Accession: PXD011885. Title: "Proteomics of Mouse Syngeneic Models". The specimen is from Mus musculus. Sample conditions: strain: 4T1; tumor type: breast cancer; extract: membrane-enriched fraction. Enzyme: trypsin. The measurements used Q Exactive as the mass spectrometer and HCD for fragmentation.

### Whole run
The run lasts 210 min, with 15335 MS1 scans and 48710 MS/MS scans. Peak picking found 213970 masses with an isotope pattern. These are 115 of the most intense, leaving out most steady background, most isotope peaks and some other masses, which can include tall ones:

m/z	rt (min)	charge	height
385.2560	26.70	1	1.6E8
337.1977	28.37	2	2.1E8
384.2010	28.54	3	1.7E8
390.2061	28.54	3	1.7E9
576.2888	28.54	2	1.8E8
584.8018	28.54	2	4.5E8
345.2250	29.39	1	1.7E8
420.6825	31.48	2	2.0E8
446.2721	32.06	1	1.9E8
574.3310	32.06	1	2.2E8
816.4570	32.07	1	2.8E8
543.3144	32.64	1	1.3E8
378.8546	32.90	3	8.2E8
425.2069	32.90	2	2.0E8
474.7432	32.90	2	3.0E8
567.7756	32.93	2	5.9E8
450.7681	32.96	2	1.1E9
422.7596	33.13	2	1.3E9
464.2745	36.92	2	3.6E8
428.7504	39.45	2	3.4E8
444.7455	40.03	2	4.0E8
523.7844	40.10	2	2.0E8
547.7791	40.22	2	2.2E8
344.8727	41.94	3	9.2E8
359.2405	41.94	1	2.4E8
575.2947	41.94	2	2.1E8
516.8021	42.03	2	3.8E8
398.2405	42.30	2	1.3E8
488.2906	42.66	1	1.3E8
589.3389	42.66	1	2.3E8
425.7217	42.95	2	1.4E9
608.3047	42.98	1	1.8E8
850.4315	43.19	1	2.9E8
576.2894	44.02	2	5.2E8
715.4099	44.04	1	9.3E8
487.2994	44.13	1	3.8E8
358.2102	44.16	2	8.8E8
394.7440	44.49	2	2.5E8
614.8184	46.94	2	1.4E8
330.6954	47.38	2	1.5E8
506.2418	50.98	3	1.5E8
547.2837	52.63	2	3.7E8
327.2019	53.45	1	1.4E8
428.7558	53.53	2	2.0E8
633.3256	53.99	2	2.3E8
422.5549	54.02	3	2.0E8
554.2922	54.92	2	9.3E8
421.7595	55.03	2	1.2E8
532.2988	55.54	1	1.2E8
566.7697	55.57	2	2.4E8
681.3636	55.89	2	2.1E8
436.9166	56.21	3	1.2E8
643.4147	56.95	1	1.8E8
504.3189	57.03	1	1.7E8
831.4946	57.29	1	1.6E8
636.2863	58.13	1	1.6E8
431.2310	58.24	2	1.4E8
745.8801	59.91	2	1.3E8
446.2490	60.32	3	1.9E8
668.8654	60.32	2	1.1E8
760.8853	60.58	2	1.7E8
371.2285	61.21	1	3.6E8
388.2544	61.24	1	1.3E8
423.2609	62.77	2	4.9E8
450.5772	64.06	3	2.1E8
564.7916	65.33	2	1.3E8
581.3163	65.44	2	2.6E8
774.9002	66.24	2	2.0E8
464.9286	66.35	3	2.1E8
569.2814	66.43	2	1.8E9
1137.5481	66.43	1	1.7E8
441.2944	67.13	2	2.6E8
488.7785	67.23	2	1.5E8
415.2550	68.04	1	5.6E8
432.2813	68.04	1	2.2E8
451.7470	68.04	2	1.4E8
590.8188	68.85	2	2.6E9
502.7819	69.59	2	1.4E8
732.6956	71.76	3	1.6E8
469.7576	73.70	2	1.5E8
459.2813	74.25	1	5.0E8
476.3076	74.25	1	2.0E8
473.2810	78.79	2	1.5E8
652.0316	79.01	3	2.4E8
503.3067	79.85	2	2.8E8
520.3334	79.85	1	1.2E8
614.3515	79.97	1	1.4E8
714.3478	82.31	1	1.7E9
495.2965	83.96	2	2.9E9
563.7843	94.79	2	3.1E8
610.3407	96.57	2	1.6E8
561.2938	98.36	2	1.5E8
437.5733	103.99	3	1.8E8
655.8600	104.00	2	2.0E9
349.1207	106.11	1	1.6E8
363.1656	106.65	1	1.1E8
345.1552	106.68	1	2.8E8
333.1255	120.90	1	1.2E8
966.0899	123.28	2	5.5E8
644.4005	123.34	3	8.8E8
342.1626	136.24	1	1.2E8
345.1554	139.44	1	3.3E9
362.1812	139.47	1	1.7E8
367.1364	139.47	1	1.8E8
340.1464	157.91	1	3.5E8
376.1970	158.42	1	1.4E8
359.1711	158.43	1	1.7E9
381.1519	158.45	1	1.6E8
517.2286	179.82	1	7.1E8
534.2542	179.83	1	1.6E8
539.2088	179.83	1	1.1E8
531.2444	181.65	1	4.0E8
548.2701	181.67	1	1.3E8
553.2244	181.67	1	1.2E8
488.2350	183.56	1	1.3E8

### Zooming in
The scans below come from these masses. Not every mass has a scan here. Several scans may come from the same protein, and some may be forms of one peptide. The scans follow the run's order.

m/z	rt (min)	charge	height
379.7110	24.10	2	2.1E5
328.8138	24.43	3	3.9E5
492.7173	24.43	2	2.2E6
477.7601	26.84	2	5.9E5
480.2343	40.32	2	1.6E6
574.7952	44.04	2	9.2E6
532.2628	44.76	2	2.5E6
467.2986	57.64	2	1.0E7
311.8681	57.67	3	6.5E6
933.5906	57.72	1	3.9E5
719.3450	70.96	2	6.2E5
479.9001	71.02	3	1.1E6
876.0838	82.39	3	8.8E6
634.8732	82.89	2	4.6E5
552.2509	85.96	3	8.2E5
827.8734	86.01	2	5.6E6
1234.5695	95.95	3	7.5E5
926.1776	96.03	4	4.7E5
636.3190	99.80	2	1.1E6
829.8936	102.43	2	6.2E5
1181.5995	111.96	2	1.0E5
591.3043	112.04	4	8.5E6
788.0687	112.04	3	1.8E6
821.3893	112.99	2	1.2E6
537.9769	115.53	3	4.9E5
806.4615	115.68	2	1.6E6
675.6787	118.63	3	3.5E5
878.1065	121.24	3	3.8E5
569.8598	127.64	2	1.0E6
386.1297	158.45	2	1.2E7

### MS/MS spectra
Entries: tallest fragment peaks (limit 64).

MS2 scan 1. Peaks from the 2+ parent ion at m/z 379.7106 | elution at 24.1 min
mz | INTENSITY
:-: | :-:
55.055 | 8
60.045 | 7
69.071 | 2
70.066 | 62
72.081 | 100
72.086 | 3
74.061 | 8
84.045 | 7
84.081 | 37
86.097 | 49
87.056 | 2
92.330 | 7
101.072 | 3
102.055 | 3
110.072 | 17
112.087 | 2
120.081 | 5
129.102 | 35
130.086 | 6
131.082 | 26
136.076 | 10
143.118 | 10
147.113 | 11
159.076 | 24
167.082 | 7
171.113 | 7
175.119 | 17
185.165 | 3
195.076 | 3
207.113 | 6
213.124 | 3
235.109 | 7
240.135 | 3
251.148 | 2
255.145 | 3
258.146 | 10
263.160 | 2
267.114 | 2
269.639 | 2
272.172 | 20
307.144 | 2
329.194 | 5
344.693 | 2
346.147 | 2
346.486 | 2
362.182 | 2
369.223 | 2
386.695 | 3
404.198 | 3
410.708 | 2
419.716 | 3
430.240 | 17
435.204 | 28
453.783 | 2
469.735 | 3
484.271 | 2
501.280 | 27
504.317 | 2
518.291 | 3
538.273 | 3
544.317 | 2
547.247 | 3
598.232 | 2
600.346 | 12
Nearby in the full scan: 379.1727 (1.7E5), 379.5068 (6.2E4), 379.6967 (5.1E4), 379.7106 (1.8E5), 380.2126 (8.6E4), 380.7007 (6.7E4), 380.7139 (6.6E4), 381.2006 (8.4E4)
Sequence: SAVATGPR (99%)
From: Centromere protein V (Cenpv, Q9CXS4)
Fragment matches: 175.119 -> y1, 272.172 -> y2, 329.194 -> y3, 430.240 -> y4, 501.280 -> y5, 600.346 -> y6, 159.076 -> b2, 258.146 -> b3, 255.145 -> y2-NH3, 207.113 -> y4-NH3++, 240.135 -> b3-H2O, 60.045 -> a1, 131.082 -> a2, 143.118 -> int AV-CO, 171.113 -> int AV, 70.066 -> immonium P, 72.081 -> immonium V, 74.061 -> immonium T, 112.087 -> immonium R-NH3

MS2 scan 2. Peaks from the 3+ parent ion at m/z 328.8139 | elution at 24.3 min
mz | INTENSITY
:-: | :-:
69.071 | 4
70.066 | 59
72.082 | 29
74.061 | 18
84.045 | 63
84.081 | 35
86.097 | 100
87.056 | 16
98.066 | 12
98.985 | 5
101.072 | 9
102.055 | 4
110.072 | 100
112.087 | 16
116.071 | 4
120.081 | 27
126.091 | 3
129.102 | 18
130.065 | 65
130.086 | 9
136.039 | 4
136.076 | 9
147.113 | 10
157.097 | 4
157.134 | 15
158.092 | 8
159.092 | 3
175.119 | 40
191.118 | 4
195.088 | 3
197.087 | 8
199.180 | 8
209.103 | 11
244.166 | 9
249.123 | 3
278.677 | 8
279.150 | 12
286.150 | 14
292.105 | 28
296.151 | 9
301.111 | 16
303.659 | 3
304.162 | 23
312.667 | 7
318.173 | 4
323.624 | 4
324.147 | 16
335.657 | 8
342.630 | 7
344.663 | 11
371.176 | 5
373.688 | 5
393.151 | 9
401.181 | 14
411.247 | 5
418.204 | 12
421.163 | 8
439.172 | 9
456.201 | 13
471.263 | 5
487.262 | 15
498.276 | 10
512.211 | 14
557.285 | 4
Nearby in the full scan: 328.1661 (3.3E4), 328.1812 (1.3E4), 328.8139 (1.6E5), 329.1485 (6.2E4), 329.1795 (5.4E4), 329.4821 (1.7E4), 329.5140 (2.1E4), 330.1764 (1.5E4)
Sequence: HWDQNER (95%)
From: Amino acid transporter heavy chain SLC3A2 (Slc3a2, P10852)
Fragment matches: 175.119 -> y1, 304.162 -> y2, 418.204 -> y3, 324.147 -> b2, 439.172 -> b3, 158.092 -> y1-NH3, 286.150 -> y2-H2O, 401.181 -> y3-NH3, 421.163 -> b3-H2O, 296.151 -> a2, 84.045 -> immonium E-H2O, 87.056 -> immonium N, 101.072 -> immonium Q, 102.055 -> immonium E, 110.072 -> immonium H, 112.087 -> immonium R-NH3, 159.092 -> immonium W

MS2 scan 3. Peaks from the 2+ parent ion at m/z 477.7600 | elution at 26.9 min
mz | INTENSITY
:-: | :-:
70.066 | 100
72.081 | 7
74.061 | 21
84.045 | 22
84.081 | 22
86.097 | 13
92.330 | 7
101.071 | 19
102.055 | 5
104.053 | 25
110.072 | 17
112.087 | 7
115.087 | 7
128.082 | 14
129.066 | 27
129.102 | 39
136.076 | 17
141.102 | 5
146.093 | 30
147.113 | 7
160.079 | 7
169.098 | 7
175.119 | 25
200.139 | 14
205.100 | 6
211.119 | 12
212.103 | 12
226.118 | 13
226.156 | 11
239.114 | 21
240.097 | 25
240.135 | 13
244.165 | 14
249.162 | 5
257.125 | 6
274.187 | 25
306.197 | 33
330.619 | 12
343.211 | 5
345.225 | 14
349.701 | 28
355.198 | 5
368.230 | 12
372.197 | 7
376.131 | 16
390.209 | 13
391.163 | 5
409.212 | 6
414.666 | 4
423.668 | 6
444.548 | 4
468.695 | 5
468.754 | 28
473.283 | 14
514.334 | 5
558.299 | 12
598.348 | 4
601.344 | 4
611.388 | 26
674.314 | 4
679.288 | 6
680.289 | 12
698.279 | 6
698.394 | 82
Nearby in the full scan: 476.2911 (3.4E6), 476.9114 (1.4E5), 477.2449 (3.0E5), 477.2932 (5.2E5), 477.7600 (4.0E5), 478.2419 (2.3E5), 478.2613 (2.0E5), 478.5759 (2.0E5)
Sequence: QQPQQGLR (99%)
From: Atlastin-2 (Atl2, Q6PA06)
Fragment matches: 175.119 -> y1, 345.225 -> y3, 473.283 -> y4, 601.344 -> y5, 698.394 -> y6, 349.701 -> y6++, 257.125 -> b2, 239.114 -> b2-H2O, 240.097 -> b2-NH3, 101.071 -> a1, 468.754 -> precursor-H2O++, 70.066 -> immonium P, 84.045 -> immonium Q-NH3, 86.097 -> immonium L/I, 112.087 -> immonium R-NH3

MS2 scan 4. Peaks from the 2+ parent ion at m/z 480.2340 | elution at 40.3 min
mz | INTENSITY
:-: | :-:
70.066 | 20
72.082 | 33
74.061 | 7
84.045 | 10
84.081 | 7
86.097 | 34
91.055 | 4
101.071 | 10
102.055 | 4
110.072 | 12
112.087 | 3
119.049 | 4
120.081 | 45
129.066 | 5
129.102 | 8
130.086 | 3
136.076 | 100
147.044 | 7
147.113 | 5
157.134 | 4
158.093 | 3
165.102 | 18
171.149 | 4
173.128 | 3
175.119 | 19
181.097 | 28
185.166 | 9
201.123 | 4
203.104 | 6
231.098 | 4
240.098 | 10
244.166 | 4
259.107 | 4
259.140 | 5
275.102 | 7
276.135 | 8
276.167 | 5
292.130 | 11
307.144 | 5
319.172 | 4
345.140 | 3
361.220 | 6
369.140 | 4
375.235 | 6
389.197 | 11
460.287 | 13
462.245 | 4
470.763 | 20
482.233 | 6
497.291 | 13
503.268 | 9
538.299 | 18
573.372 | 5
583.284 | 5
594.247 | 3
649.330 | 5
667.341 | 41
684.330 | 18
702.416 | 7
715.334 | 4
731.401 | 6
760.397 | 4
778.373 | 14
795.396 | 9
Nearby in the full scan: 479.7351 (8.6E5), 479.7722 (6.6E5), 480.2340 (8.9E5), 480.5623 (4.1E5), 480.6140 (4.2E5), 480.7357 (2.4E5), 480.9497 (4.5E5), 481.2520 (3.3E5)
Sequence: FQTTYGSR (90%)
From: Vesicle-associated membrane protein 7 (Vamp7, P70280)
Fragment matches: 175.119 -> y1, 319.172 -> y3, 482.233 -> y4, 583.284 -> y5, 684.330 -> y6, 276.135 -> b2, 158.093 -> y1-NH3, 259.107 -> b2-NH3, 74.061 -> immonium T, 84.045 -> immonium Q-NH3, 101.071 -> immonium Q, 112.087 -> immonium R-NH3, 120.081 -> immonium F, 136.076 -> immonium Y

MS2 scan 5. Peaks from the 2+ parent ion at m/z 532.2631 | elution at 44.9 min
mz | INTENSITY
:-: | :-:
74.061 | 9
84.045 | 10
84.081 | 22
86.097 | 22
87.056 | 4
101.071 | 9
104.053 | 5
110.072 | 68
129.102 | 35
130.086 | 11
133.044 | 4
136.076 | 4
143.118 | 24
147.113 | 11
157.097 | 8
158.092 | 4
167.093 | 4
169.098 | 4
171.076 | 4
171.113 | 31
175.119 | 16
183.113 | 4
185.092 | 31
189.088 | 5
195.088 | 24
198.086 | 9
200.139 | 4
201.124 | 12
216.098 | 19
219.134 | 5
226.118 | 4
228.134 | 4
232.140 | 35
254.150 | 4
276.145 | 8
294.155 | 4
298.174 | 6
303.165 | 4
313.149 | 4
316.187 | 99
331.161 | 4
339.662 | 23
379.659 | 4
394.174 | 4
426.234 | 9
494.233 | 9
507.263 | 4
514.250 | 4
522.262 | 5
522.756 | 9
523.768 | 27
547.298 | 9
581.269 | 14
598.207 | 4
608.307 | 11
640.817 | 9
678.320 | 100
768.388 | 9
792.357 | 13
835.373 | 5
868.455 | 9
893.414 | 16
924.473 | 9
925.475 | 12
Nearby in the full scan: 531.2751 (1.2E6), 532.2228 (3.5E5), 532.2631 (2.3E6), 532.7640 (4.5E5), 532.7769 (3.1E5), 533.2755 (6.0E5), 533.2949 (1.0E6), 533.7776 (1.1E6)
Sequence: VATNPSFDGR (99%)
From: Atlastin-2 (Atl2, Q6PA06)
Fragment matches: 175.119 -> y1, 232.140 -> y2, 494.233 -> y4, 581.269 -> y5, 678.320 -> y6, 339.662 -> y6++, 792.357 -> y7, 893.414 -> y8, 171.113 -> b2, 158.092 -> y1-NH3, 254.150 -> b3-H2O, 143.118 -> a2, 313.149 -> int TNP, 74.061 -> immonium T, 87.056 -> immonium N

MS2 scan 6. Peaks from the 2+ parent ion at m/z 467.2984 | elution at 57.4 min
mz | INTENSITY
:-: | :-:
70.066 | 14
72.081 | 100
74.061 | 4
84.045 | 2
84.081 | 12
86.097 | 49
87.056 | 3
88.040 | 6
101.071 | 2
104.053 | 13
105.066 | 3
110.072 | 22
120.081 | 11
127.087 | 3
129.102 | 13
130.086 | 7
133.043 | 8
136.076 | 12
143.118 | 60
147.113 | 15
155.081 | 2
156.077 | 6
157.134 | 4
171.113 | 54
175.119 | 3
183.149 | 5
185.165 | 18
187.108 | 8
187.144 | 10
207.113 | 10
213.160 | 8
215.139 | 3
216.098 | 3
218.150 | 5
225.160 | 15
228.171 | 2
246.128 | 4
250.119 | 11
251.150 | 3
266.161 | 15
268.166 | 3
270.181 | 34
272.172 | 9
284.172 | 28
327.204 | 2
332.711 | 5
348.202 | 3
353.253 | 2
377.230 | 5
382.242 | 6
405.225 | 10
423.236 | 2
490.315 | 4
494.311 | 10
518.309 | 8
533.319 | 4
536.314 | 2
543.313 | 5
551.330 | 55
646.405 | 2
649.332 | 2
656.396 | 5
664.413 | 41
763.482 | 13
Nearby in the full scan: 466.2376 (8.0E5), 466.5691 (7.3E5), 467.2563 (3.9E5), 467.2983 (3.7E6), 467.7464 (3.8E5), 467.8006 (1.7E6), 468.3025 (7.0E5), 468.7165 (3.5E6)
Sequence: GLVLGPIHK (99%)
From: Amino acid transporter heavy chain SLC3A2 (Slc3a2, P10852)
Fragment matches: 147.113 -> y1, 284.172 -> y2, 494.311 -> y4, 551.330 -> y5, 664.413 -> y6, 332.711 -> y6++, 763.482 -> y7, 382.242 -> y7++, 171.113 -> b2, 270.181 -> b3, 129.102 -> y1-H2O, 130.086 -> y1-NH3, 266.161 -> y2-H2O, 143.118 -> a2, 127.087 -> int GP-CO, 155.081 -> int GP, 185.165 -> int LV-CO, 213.160 -> int LV, 251.150 -> int IH, 268.166 -> int LGP, 348.202 -> int PIH, 405.225 -> int GPIH, 70.066 -> immonium P, 72.081 -> immonium V, 84.081 -> immonium K-NH3, 86.097 -> immonium L/I, 110.072 -> immonium H

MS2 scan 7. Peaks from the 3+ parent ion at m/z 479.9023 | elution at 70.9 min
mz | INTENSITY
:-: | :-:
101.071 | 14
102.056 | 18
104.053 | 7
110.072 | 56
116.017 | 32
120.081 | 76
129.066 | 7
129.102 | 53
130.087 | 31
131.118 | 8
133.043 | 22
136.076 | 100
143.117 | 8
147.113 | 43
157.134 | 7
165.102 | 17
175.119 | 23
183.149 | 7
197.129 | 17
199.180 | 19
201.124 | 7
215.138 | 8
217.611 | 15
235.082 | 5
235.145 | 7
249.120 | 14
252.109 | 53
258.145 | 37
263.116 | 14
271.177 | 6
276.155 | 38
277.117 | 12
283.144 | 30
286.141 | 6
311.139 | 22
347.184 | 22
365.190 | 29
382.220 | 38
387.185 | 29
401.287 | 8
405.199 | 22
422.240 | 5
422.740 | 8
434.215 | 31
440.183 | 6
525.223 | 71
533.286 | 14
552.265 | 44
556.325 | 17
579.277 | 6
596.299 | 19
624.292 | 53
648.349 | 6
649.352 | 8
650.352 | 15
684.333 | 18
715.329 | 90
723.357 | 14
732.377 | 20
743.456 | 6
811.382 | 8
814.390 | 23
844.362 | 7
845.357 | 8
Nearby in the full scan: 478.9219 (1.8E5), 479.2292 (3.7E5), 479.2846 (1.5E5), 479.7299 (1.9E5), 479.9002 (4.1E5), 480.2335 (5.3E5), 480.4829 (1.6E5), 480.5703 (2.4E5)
Sequence: HNLC[Carbamidomethyl]VVYFEEK (99%)
From: Protein O-mannosyl-transferase TMTC3 (Tmtc3, Q8BRH0)
Fragment matches: 147.113 -> y1, 276.155 -> y2, 405.199 -> y3, 552.265 -> y4, 715.329 -> y5, 814.390 -> y6, 434.215 -> y10+++, 252.109 -> b2, 365.190 -> b3, 525.223 -> b4, 263.116 -> b4++, 624.292 -> b5, 723.357 -> b6, 129.102 -> y1-H2O, 130.087 -> y1-NH3, 258.145 -> y2-H2O, 387.185 -> y3-H2O, 235.082 -> b2-NH3, 347.184 -> b3-H2O, 596.299 -> a5, 277.117 -> int FE, 283.144 -> int YF-CO, 311.139 -> int YF, 440.183 -> int YFE, 102.056 -> immonium E, 110.072 -> immonium H, 120.081 -> immonium F, 133.043 -> immonium C(cam), 136.076 -> immonium Y

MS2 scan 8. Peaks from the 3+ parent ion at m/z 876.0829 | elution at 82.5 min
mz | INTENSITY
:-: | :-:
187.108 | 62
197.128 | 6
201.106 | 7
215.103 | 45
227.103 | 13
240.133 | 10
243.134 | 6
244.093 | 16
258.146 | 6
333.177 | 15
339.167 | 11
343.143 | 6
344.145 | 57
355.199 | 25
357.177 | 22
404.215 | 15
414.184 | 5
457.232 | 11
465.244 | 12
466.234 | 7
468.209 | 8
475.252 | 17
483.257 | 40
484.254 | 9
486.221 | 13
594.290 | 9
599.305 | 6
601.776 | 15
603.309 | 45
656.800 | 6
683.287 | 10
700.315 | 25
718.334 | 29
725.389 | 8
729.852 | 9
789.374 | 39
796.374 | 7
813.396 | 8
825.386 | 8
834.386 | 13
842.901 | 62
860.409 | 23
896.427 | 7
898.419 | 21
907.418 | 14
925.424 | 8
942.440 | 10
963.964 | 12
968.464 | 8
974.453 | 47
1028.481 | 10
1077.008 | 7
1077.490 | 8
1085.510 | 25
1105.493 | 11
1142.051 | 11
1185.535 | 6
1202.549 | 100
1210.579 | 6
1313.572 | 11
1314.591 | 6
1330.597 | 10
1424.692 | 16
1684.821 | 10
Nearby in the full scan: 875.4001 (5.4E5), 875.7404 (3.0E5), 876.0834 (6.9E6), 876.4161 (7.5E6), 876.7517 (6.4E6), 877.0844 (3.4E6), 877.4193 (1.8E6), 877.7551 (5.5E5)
Sequence: DVELNELEPEKQPMNAADGAAAGEK (99%)
From: Amino acid transporter heavy chain SLC3A2 (Slc3a2, P10852)
Fragment matches: 333.177 -> y3, 404.215 -> y4, 475.252 -> y5, 603.309 -> y7, 718.334 -> y8, 789.374 -> y9, 860.409 -> y10, 974.453 -> y11, 1105.493 -> y12, 1202.549 -> y13, 601.776 -> y13++, 1330.597 -> y14, 729.852 -> y15++, 842.901 -> y17++, 907.418 -> y18++, 963.964 -> y19++, 1028.481 -> y20++, 1085.510 -> y21++, 1142.051 -> y22++, 215.103 -> b2, 344.145 -> b3, 457.232 -> b4, 700.315 -> b6, 813.396 -> b7, 942.440 -> b8, 1424.692 -> b12, 258.146 -> y2-H2O, 1185.535 -> y13-NH3, 1313.572 -> y14-NH3, 656.800 -> y14-H2O++, 834.386 -> y17-NH3++, 898.419 -> y18-H2O++, 683.287 -> b6-NH3, 796.374 -> b7-NH3, 925.424 -> b8-NH3, 187.108 -> a2, 227.103 -> int EP, 243.134 -> int EL, 244.093 -> int NE, 339.167 -> int ELN-H2O, 343.143 -> int PMN, 355.199 -> int PEK, 357.177 -> int ELN, 483.257 -> int PEKQ, 486.221 -> int ELNE

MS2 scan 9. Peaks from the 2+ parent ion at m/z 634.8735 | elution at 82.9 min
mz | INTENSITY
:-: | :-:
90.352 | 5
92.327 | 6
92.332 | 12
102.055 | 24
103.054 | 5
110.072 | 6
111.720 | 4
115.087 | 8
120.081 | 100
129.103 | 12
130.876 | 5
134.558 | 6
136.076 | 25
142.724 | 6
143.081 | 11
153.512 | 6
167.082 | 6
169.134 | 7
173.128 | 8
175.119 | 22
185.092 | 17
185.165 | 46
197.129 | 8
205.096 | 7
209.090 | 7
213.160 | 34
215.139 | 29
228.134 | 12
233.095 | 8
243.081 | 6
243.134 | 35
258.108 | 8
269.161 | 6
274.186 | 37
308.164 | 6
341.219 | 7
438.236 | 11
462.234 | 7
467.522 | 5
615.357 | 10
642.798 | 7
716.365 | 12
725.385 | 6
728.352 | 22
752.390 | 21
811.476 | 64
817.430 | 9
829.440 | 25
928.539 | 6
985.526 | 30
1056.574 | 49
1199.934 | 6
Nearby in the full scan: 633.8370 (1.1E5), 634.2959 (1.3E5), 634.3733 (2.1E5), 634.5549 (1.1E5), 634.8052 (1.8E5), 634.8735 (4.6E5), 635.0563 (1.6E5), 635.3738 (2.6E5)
Sequence: VLAGVLNNVDVR (99%)
From: Carbohydrate sulfotransferase (Chst14, Q3U3W1)
Fragment matches: 175.119 -> y1, 274.186 -> y2, 716.365 -> y6, 829.440 -> y7, 928.539 -> y8, 985.526 -> y9, 1056.574 -> y10, 213.160 -> b2, 341.219 -> b4, 185.165 -> a2, 228.134 -> int AGV

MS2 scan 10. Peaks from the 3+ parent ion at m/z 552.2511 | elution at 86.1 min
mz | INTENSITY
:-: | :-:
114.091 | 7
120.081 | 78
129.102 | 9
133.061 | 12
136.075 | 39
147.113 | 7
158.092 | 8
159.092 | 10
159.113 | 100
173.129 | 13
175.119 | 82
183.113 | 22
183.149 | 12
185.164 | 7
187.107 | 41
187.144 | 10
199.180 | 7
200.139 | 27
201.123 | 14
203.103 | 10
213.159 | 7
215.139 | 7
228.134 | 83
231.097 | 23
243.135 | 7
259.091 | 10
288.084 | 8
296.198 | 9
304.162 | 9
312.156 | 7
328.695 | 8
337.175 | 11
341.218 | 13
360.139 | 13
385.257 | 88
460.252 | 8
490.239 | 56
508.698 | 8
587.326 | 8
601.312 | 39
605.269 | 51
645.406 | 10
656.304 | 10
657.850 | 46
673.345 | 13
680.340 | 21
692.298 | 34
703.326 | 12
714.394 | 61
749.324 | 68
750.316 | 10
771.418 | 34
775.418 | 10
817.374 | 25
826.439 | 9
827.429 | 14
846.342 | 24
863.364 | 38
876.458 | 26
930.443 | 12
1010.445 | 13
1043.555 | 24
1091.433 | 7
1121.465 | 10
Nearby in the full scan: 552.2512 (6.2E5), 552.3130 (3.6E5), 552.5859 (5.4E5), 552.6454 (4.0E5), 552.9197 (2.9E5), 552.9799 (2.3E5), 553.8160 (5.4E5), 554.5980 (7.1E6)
Sequence: SVVTEEFNGSDWER (99%)
From: Centromere protein V (Cenpv, Q9CXS4)
Fragment matches: 175.119 -> y1, 304.162 -> y2, 490.239 -> y3, 605.269 -> y4, 692.298 -> y5, 749.324 -> y6, 863.364 -> y7, 1010.445 -> y8, 187.107 -> b2, 158.092 -> y1-NH3, 846.342 -> y7-NH3, 1121.465 -> y9-H2O, 159.113 -> a2, 173.129 -> int VT-CO, 183.113 -> int VT-H2O, 201.123 -> int VT, 203.103 -> int TE-CO, 231.097 -> int TE, 259.091 -> int EE, 360.139 -> int TEE, 120.081 -> immonium F, 159.092 -> immonium W

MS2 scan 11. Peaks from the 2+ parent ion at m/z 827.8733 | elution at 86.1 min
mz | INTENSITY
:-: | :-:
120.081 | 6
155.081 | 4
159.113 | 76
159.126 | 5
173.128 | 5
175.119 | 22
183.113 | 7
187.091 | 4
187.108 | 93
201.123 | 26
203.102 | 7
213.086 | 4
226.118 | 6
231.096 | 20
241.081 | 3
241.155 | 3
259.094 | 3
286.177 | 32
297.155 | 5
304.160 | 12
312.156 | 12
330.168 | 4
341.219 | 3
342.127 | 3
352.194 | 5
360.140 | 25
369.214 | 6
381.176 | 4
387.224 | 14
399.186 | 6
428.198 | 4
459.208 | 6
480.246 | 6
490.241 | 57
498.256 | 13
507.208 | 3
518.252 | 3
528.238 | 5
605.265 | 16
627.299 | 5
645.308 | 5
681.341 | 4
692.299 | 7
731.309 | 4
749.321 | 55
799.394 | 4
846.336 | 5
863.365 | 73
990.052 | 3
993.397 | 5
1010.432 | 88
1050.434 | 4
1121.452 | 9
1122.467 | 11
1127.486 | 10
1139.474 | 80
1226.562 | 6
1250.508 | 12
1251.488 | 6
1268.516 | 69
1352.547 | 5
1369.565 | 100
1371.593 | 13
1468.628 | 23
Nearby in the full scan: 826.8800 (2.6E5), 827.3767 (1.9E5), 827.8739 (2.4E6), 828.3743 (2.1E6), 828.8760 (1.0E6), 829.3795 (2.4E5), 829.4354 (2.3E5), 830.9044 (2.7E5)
Same neutral mass as scan 10, at another charge and at about the same time. Recurring here: scan 10's y1, y2, y3, y4, y5, y6, y7 and y8.
Sequence: SVVTEEFNGSDWER (99%)
From: Centromere protein V (Cenpv, Q9CXS4)
Fragment matches: 175.119 -> y1, 304.160 -> y2, 490.241 -> y3, 605.265 -> y4, 692.299 -> y5, 749.321 -> y6, 863.365 -> y7, 1010.432 -> y8, 1139.474 -> y9, 1268.516 -> y10, 1369.565 -> y11, 1468.628 -> y12, 187.108 -> b2, 286.177 -> b3, 387.224 -> b4, 645.308 -> b6, 731.309 -> y6-H2O, 846.336 -> y7-NH3, 993.397 -> y8-NH3, 1250.508 -> y10-H2O, 1251.488 -> y10-NH3, 1352.547 -> y11-NH3, 369.214 -> b4-H2O, 498.256 -> b5-H2O, 627.299 -> b6-H2O, 159.113 -> a2, 173.128 -> int VT-CO, 183.113 -> int VT-H2O, 201.123 -> int VT, 203.102 -> int TE-CO, 213.086 -> int TE-H2O, 231.096 -> int TE, 241.081 -> int EE-H2O, 259.094 -> int EE, 312.156 -> int VTE-H2O, 330.168 -> int VTE, 342.127 -> int TEE-H2O, 360.140 -> int TEE, 459.208 -> int VTEE, 507.208 -> int TEEF, 120.081 -> immonium F

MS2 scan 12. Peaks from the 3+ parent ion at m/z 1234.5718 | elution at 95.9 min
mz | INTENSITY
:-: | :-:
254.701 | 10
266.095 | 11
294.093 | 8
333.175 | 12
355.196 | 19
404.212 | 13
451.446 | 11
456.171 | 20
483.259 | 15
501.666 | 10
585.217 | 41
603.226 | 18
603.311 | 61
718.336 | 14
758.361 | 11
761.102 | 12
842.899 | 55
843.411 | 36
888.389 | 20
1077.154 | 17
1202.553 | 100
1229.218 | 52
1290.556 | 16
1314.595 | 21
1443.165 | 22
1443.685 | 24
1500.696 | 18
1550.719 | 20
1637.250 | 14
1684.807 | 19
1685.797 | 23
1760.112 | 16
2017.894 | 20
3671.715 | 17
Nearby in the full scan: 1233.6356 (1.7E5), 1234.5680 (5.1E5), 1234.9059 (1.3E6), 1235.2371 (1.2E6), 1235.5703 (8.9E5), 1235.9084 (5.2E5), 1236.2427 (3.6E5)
Against scan 8, this peptide measures about 1075.47 Da heavier. Shared peaks include scan 8's y3, y4, y7, y8, y13 and y17++. Moved by the same mass: that scan's b2 to 1290.556 (b11 here), b8 to 2017.894 (b17 here).
Sequence: [Acetyl]-SQDTEVDMKDVELNELEPEKQPMNAADGAAAGEK (90%)
From: Amino acid transporter heavy chain SLC3A2 (Slc3a2, P10852)
Fragment matches: 333.175 -> y3, 404.212 -> y4, 603.311 -> y7, 718.336 -> y8, 1202.553 -> y13, 1684.807 -> y17, 842.899 -> y17++, 1443.165 -> y27++, 1500.696 -> y28++, 603.226 -> b5, 1290.556 -> b11, 888.389 -> b15++, 2017.894 -> b17, 456.171 -> b4-H2O, 585.217 -> b5-H2O, 355.196 -> int PEK, 483.259 -> int PEKQ, 1685.797 -> y17 iso1

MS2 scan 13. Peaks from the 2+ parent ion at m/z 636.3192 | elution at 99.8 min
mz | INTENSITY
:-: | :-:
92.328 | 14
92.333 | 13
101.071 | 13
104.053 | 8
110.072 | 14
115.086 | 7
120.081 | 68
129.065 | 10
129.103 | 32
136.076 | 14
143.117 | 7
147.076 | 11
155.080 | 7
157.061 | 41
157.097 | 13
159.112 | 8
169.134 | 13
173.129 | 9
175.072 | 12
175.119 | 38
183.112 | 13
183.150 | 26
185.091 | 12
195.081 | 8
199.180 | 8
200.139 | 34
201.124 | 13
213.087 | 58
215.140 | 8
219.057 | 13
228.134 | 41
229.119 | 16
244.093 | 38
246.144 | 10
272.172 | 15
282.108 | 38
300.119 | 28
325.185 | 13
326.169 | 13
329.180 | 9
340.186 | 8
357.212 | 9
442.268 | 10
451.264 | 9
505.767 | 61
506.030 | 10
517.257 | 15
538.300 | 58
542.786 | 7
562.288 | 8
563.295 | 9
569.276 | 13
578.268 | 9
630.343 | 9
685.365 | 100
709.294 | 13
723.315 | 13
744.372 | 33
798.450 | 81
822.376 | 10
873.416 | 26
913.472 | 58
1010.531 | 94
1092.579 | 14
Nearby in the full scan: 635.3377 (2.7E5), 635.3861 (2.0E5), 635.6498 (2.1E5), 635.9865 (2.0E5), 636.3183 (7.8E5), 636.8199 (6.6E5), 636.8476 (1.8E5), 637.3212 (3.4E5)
Sequence: SSSPDLFSYIR (99%)
From: Amino acid transporter heavy chain SLC3A2 (Slc3a2, P10852)
Fragment matches: 175.119 -> y1, 451.264 -> y3, 538.300 -> y4, 685.365 -> y5, 798.450 -> y6, 913.472 -> y7, 1010.531 -> y8, 505.767 -> y8++, 175.072 -> b2, 157.061 -> b2-H2O, 244.093 -> b3-H2O, 147.076 -> a2, 157.097 -> int SP-CO, 185.091 -> int SP, 201.124 -> int DL-CO, 213.087 -> int PD, 229.119 -> int DL, 282.108 -> int SPD-H2O, 300.119 -> int SPD, 326.169 -> int PDL, 120.081 -> immonium F, 136.076 -> immonium Y

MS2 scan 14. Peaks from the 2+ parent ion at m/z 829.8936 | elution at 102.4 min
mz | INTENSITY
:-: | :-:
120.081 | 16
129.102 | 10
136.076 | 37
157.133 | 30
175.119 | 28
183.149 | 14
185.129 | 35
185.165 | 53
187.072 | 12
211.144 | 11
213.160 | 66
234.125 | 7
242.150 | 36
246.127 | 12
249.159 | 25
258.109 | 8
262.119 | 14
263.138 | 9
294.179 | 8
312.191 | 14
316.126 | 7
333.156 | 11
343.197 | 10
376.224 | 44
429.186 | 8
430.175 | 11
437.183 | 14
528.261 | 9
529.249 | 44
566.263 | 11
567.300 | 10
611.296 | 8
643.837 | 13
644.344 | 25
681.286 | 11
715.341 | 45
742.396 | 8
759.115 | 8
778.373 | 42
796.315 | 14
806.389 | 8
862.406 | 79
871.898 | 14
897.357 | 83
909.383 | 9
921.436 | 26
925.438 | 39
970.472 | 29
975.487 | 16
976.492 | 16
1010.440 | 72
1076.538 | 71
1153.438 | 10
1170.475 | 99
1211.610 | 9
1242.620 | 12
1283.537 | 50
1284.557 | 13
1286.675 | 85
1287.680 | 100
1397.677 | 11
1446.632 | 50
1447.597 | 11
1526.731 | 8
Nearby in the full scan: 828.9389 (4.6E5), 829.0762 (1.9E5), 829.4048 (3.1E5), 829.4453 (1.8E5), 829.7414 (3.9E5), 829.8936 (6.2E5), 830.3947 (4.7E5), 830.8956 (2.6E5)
Sequence: IVYLC[Carbamidomethyl]ITDDDFER (99%)
From: Vesicle-associated membrane protein 7 (Vamp7, P70280)
Fragment matches: 175.119 -> y1, 566.263 -> y4, 681.286 -> y5, 796.315 -> y6, 897.357 -> y7, 1010.440 -> y8, 1170.475 -> y9, 1283.537 -> y10, 1446.632 -> y11, 213.160 -> b2, 376.224 -> b3, 1153.438 -> y9-NH3, 185.165 -> a2, 437.183 -> int YLC[Carbamidomethyl], 120.081 -> immonium F, 136.076 -> immonium Y

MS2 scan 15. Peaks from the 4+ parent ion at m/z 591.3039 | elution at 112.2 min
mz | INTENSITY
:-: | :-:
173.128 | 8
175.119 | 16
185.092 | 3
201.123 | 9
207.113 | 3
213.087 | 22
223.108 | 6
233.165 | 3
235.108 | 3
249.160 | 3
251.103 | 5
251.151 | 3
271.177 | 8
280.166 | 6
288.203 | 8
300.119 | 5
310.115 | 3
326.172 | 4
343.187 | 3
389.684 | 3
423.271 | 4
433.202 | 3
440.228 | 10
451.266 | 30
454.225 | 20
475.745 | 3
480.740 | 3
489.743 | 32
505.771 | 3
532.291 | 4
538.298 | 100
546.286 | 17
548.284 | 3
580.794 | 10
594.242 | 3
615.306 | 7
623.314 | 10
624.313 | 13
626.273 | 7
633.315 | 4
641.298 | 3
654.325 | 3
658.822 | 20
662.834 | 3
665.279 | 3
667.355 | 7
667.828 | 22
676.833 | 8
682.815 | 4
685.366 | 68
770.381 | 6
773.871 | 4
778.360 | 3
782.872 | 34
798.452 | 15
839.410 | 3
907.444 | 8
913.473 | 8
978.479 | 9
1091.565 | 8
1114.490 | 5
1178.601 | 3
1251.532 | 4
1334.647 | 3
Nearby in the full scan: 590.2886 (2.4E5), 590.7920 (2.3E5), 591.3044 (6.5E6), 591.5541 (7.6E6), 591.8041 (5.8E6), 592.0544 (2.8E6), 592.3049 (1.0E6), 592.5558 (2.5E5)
Compared with scan 13, this peptide measures about 1090.56 Da heavier. The peaks in common include that scan's y1, y4, y5, y6, y7 and y8++.
Sequence: SLLHGDFHALSSSPDLFSYIR (99%)
From: Amino acid transporter heavy chain SLC3A2 (Slc3a2, P10852)
Fragment matches: 175.119 -> y1, 288.203 -> y2, 538.298 -> y4, 685.366 -> y5, 343.187 -> y5++, 798.452 -> y6, 913.473 -> y7, 505.771 -> y8++, 201.123 -> b2, 451.266 -> b4, 623.314 -> b6, 770.381 -> b7, 907.444 -> b8, 454.225 -> b8++, 978.479 -> b9, 489.743 -> b9++, 1091.565 -> b10, 546.286 -> b10++, 1178.601 -> b11, 633.315 -> b12++, 676.833 -> b13++, 782.872 -> b15++, 839.410 -> b16++, 271.177 -> y2-NH3, 667.355 -> y5-H2O, 480.740 -> b9-H2O++, 580.794 -> b11-H2O++, 624.313 -> b12-H2O++, 1334.647 -> b13-H2O, 667.828 -> b13-H2O++, 773.871 -> b15-H2O++, 173.128 -> a2, 423.271 -> a4, 185.092 -> int SP, 207.113 -> int FS-CO, 213.087 -> int PD, 223.108 -> int SY-CO, 235.108 -> int FS, 251.103 -> int SY, 251.151 -> int LH, 300.119 -> int SPD, 310.115 -> int HGD, 326.172 -> int PDL

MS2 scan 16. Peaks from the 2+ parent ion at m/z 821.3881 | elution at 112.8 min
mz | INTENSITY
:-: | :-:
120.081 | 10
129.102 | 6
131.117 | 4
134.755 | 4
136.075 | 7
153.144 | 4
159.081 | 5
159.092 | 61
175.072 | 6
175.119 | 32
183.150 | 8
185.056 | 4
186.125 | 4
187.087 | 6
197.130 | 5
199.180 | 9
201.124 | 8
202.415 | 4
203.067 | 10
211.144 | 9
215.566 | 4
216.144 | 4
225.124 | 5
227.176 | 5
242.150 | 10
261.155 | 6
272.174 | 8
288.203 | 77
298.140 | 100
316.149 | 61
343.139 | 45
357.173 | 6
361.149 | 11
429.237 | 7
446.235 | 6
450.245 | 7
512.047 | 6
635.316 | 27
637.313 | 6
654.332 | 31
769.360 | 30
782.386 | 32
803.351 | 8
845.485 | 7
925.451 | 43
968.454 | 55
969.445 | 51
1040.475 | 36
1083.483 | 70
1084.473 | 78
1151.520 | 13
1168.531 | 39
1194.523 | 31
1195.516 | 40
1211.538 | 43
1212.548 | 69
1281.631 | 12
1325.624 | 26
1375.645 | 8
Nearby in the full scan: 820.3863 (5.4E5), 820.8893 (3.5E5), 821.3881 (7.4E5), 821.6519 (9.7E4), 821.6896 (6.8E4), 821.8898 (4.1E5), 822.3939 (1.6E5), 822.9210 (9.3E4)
Sequence: SSWLQDGVDGFQFR (99%)
From: Amino acid transporter heavy chain SLC3A2 (Slc3a2, P10852)
Fragment matches: 175.119 -> y1, 450.245 -> y3, 654.332 -> y5, 769.360 -> y6, 925.451 -> y8, 1040.475 -> y9, 1168.531 -> y10, 1281.631 -> y11, 175.072 -> b2, 361.149 -> b3, 637.313 -> y5-NH3, 1151.520 -> y10-NH3, 343.139 -> b3-H2O, 357.173 -> int LQD, 120.081 -> immonium F, 159.092 -> immonium W

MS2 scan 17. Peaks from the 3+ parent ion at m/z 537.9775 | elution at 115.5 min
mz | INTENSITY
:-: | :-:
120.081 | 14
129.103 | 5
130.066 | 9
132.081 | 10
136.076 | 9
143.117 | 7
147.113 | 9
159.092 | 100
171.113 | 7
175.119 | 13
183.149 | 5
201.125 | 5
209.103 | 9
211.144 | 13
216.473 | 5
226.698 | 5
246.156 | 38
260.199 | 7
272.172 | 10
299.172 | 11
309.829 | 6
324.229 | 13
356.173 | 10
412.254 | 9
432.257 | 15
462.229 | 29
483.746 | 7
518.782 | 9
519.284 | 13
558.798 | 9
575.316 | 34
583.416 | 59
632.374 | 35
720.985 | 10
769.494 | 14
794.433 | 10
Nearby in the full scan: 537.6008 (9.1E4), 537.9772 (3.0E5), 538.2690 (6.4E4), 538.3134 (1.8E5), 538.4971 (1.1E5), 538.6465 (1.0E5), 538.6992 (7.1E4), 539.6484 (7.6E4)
Sequence: VAQLDTSQWPLLLK (99%)
From: H/ACA ribonucleoprotein complex subunit DKC1 (Dkc1, Q9ESX5)
Fragment matches: 147.113 -> y1, 260.199 -> y2, 583.416 -> y5, 769.494 -> y6, 171.113 -> b2, 299.172 -> b3, 412.254 -> b4, 129.103 -> y1-H2O, 143.117 -> a2, 324.229 -> int PLL, 159.092 -> immonium W

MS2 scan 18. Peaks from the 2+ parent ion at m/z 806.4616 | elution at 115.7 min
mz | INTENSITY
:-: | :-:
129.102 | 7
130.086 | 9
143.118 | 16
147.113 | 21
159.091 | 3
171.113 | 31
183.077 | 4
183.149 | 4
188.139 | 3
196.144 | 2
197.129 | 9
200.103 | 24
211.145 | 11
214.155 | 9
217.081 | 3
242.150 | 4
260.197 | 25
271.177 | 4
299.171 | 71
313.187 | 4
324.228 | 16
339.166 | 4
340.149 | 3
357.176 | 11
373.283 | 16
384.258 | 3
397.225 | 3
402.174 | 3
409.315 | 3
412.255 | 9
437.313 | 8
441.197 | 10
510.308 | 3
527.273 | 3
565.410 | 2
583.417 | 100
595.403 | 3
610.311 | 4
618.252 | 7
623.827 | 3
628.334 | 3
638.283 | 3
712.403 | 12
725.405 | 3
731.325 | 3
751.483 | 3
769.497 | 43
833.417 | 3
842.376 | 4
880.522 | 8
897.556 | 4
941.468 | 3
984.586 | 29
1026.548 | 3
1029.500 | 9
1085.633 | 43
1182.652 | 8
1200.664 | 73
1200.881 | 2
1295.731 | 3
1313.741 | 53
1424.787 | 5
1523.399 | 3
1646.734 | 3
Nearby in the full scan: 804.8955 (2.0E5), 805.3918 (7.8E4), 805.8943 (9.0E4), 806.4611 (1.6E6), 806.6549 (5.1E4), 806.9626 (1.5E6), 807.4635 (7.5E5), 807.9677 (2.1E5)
Same neutral mass as scan 17, in a different charge state and at about the same time. Shared peaks include scan 17's b2, b3, b4, y1, y2, y5 and y6.
Sequence: VAQLDTSQWPLLLK (99%)
From: H/ACA ribonucleoprotein complex subunit DKC1 (Dkc1, Q9ESX5)
Fragment matches: 147.113 -> y1, 260.197 -> y2, 373.283 -> y3, 583.417 -> y5, 769.497 -> y6, 897.556 -> y7, 984.586 -> y8, 1085.633 -> y9, 1200.664 -> y10, 1313.741 -> y11, 171.113 -> b2, 299.171 -> b3, 412.255 -> b4, 628.334 -> b6, 1029.500 -> b9, 129.102 -> y1-H2O, 130.086 -> y1-NH3, 880.522 -> y7-NH3, 1182.652 -> y10-H2O, 1295.731 -> y11-H2O, 1424.787 -> y12-NH3, 712.403 -> y12-H2O++, 143.118 -> a2, 271.177 -> a3, 384.258 -> a4, 183.149 -> int PL-CO, 200.103 -> int AQ, 211.145 -> int PL, 214.155 -> int QL-CO, 217.081 -> int DT, 242.150 -> int QL, 313.187 -> int AQL, 324.228 -> int PLL, 357.176 -> int QLD, 397.225 -> int WPL, 402.174 -> int SQW, 437.313 -> int PLLL, 510.308 -> int WPLL, 159.091 -> immonium W

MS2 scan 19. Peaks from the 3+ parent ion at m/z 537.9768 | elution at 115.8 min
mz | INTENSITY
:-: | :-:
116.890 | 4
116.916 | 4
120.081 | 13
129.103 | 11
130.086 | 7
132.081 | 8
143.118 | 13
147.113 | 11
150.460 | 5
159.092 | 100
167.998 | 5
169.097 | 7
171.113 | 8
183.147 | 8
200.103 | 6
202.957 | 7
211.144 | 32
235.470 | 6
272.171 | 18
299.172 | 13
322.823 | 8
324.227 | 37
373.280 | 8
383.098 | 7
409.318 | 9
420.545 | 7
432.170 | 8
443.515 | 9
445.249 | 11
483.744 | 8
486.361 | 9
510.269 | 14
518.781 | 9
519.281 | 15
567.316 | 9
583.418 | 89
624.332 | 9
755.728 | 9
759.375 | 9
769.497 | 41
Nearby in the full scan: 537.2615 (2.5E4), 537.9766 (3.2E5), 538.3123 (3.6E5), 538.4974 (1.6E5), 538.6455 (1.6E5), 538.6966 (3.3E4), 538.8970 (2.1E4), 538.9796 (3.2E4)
The same neutral mass as scan 18, in a different charge state and at about the same time. The peaks in common include that scan's b2, b3, y1, y3, y5 and y6.
Sequence: VAQLDTSQWPLLLK (99%)
From: H/ACA ribonucleoprotein complex subunit DKC1 (Dkc1, Q9ESX5)
Fragment matches: 147.113 -> y1, 373.280 -> y3, 486.361 -> y4, 583.418 -> y5, 769.497 -> y6, 171.113 -> b2, 299.172 -> b3, 129.103 -> y1-H2O, 130.086 -> y1-NH3, 143.118 -> a2, 183.147 -> int PL-CO, 200.103 -> int AQ, 211.144 -> int PL, 324.227 -> int PLL, 432.170 -> int DTSQ, 159.092 -> immonium W

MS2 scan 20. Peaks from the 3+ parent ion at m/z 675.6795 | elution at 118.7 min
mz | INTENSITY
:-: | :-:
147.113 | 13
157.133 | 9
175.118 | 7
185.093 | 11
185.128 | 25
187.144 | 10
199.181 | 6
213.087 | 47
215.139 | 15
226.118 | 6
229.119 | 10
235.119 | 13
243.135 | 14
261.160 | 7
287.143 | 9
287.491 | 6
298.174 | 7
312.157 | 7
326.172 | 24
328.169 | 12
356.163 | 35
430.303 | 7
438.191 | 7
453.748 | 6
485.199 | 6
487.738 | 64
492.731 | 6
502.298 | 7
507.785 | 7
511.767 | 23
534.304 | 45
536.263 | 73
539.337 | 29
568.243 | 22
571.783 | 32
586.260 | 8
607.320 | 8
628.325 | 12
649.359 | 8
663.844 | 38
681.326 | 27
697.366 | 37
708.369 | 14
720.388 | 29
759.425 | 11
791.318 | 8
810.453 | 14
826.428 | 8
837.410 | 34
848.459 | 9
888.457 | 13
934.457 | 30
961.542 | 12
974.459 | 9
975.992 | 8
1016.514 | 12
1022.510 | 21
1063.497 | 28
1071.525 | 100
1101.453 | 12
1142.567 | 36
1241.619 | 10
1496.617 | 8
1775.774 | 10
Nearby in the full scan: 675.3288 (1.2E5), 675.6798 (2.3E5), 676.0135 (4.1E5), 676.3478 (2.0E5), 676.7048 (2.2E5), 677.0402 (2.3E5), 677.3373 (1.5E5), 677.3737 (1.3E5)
Sequence: C[Pyro-carbamidomethyl]LVETLALAPHEEYIQR (70%) or none of these (30%)
From: Protein O-mannosyl-transferase TMTC3 (Tmtc3, Q8BRH0), if the peptide is right
Fragment matches: 175.118 -> y1, 708.369 -> y5, 837.410 -> y6, 974.459 -> y7, 487.738 -> y7++, 1071.525 -> y8, 536.263 -> y8++, 1142.567 -> y9, 571.783 -> y9++, 628.325 -> y10++, 663.844 -> y11++, 720.388 -> y12++, 356.163 -> b3, 485.199 -> b4, 586.260 -> b5, 826.428 -> y14-H2O++, 568.243 -> b5-H2O, 681.326 -> b6-H2O, 328.169 -> a3, 157.133 -> int LA-CO, 185.128 -> int LA, 187.144 -> int TL-CO, 215.139 -> int TL, 229.119 -> int VE, 235.119 -> int PH

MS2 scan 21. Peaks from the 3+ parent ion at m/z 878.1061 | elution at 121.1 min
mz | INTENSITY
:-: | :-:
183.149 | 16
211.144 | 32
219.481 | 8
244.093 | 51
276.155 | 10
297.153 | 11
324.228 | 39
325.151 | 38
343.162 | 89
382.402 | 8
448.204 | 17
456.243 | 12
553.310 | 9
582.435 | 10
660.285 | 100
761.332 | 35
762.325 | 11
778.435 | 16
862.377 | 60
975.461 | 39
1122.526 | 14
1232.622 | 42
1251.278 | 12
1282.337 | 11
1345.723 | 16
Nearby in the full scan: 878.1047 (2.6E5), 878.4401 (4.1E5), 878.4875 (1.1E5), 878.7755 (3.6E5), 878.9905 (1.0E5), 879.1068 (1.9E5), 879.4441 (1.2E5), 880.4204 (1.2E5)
Sequence: ENVIPLLVTSNSDQFLTTPDGDEK (90%)
From: Transmembrane anterior posterior transformation protein 1 (Tapt1, Q4VBD2)
Fragment matches: 276.155 -> y2, 448.204 -> y4, 660.285 -> y6, 761.332 -> y7, 862.377 -> y8, 975.461 -> y9, 1122.526 -> y10, 244.093 -> b2, 343.162 -> b3, 456.243 -> b4, 325.151 -> b3-H2O, 183.149 -> int IP-CO, 211.144 -> int IP, 324.228 -> int IPL

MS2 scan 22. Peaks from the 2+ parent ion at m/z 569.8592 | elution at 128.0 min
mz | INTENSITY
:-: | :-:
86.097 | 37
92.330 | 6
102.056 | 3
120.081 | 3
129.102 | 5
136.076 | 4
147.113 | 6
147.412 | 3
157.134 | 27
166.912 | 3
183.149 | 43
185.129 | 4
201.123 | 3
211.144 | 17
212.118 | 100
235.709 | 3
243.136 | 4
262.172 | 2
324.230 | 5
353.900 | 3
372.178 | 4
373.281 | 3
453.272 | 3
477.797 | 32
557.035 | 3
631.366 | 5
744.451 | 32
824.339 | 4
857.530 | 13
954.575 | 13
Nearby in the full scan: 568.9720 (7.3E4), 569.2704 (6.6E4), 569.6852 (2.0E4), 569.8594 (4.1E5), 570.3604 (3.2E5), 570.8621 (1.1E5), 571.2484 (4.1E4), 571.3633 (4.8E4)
Sequence: ALPILEELLK (99%)
From: Protein O-mannosyl-transferase TMTC3 (Tmtc3, Q8BRH0)
Fragment matches: 147.113 -> y1, 373.281 -> y3, 631.366 -> y5, 744.451 -> y6, 857.530 -> y7, 477.797 -> y8++, 185.129 -> b2, 129.102 -> y1-H2O, 157.134 -> a2, 183.149 -> int LP-CO, 211.144 -> int LP, 243.136 -> int LE, 324.230 -> int LPI, 372.178 -> int LEE, 453.272 -> int PILE, 86.097 -> immonium L/I, 102.056 -> immonium E

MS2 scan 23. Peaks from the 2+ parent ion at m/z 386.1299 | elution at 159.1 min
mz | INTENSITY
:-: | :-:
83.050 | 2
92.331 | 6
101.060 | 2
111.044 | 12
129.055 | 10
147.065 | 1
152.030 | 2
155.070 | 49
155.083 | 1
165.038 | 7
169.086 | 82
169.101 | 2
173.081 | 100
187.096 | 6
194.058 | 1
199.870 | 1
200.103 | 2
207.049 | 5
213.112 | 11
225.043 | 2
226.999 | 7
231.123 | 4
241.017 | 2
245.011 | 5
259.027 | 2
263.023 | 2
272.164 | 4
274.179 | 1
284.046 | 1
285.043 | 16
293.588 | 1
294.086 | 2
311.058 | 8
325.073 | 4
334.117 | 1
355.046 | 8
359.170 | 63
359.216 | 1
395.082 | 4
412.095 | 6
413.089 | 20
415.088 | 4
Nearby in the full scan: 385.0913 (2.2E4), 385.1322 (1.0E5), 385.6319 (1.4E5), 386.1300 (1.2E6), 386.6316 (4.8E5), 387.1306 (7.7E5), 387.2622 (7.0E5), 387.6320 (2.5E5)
Sequence: no peptide assigned

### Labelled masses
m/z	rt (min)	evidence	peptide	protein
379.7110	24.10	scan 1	SAVATGPR	Cenpv
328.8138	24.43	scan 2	HWDQNER	Slc3a2
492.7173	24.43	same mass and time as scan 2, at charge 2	HWDQNER	Slc3a2
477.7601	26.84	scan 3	QQPQQGLR	Atl2
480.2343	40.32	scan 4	FQTTYGSR	Vamp7
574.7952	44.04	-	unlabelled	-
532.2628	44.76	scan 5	VATNPSFDGR	Atl2
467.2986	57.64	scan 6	GLVLGPIHK	Slc3a2
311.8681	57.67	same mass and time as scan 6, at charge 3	GLVLGPIHK	Slc3a2
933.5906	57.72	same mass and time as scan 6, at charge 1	GLVLGPIHK	Slc3a2
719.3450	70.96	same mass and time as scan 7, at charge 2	HNLC[Carbamidomethyl]VVYFEEK	Tmtc3
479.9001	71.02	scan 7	HNLC[Carbamidomethyl]VVYFEEK	Tmtc3
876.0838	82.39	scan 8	DVELNELEPEKQPMNAADGAAAGEK	Slc3a2
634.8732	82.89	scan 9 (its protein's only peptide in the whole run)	VLAGVLNNVDVR	Chst14 (rests on one peptide)
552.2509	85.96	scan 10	SVVTEEFNGSDWER	Cenpv
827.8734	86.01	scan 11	SVVTEEFNGSDWER	Cenpv
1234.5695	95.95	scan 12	[Acetyl]-SQDTEVDMKDVELNELEPEKQPMNAADGAAAGEK	Slc3a2
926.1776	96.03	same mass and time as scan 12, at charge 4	[Acetyl]-SQDTEVDMKDVELNELEPEKQPMNAADGAAAGEK	Slc3a2
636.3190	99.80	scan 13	SSSPDLFSYIR	Slc3a2
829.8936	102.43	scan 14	IVYLC[Carbamidomethyl]ITDDDFER	Vamp7
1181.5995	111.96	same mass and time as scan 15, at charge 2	SLLHGDFHALSSSPDLFSYIR	Slc3a2
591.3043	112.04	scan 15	SLLHGDFHALSSSPDLFSYIR	Slc3a2
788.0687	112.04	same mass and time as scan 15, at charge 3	SLLHGDFHALSSSPDLFSYIR	Slc3a2
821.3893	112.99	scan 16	SSWLQDGVDGFQFR	Slc3a2
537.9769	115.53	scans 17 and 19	VAQLDTSQWPLLLK	Dkc1
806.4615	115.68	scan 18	VAQLDTSQWPLLLK	Dkc1
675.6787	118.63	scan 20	C[Pyro-carbamidomethyl]LVETLALAPHEEYIQR (uncertain)	Tmtc3, if the peptide is right
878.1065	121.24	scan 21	ENVIPLLVTSNSDQFLTTPDGDEK	Tapt1
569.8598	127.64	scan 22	ALPILEELLK	Tmtc3
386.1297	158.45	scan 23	unlabelled	-

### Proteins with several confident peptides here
- Scans 1, 10 and 11: 2 peptides of Centromere protein V (Cenpv, Q9CXS4). These scans cover residues 6-13 and 225-238 of its 252 residues.
- Scans 2, 6, 8, 12, 13, 15 and 16: 7 peptides of Amino acid transporter heavy chain SLC3A2 (Slc3a2, P10852). These scans cover residues 2-35, 151-159, 229-242 and 428-455 of its 526 residues.
- Scans 3 and 5: 2 peptides of Atlastin-2 (Atl2, Q6PA06). These scans cover residues 11-18 and 303-312 of its 583 residues.
- Scans 4 and 14: 2 peptides of Vesicle-associated membrane protein 7 (Vamp7, P70280). These scans cover residues 60-72 and 86-93 of its 220 residues.
- Scans 7 and 22: 2 peptides of Protein O-mannosyl-transferase TMTC3 (Tmtc3, Q8BRH0). These scans cover residues 726-735 and 780-790 of its 920 residues. Scan 20 may belong here too.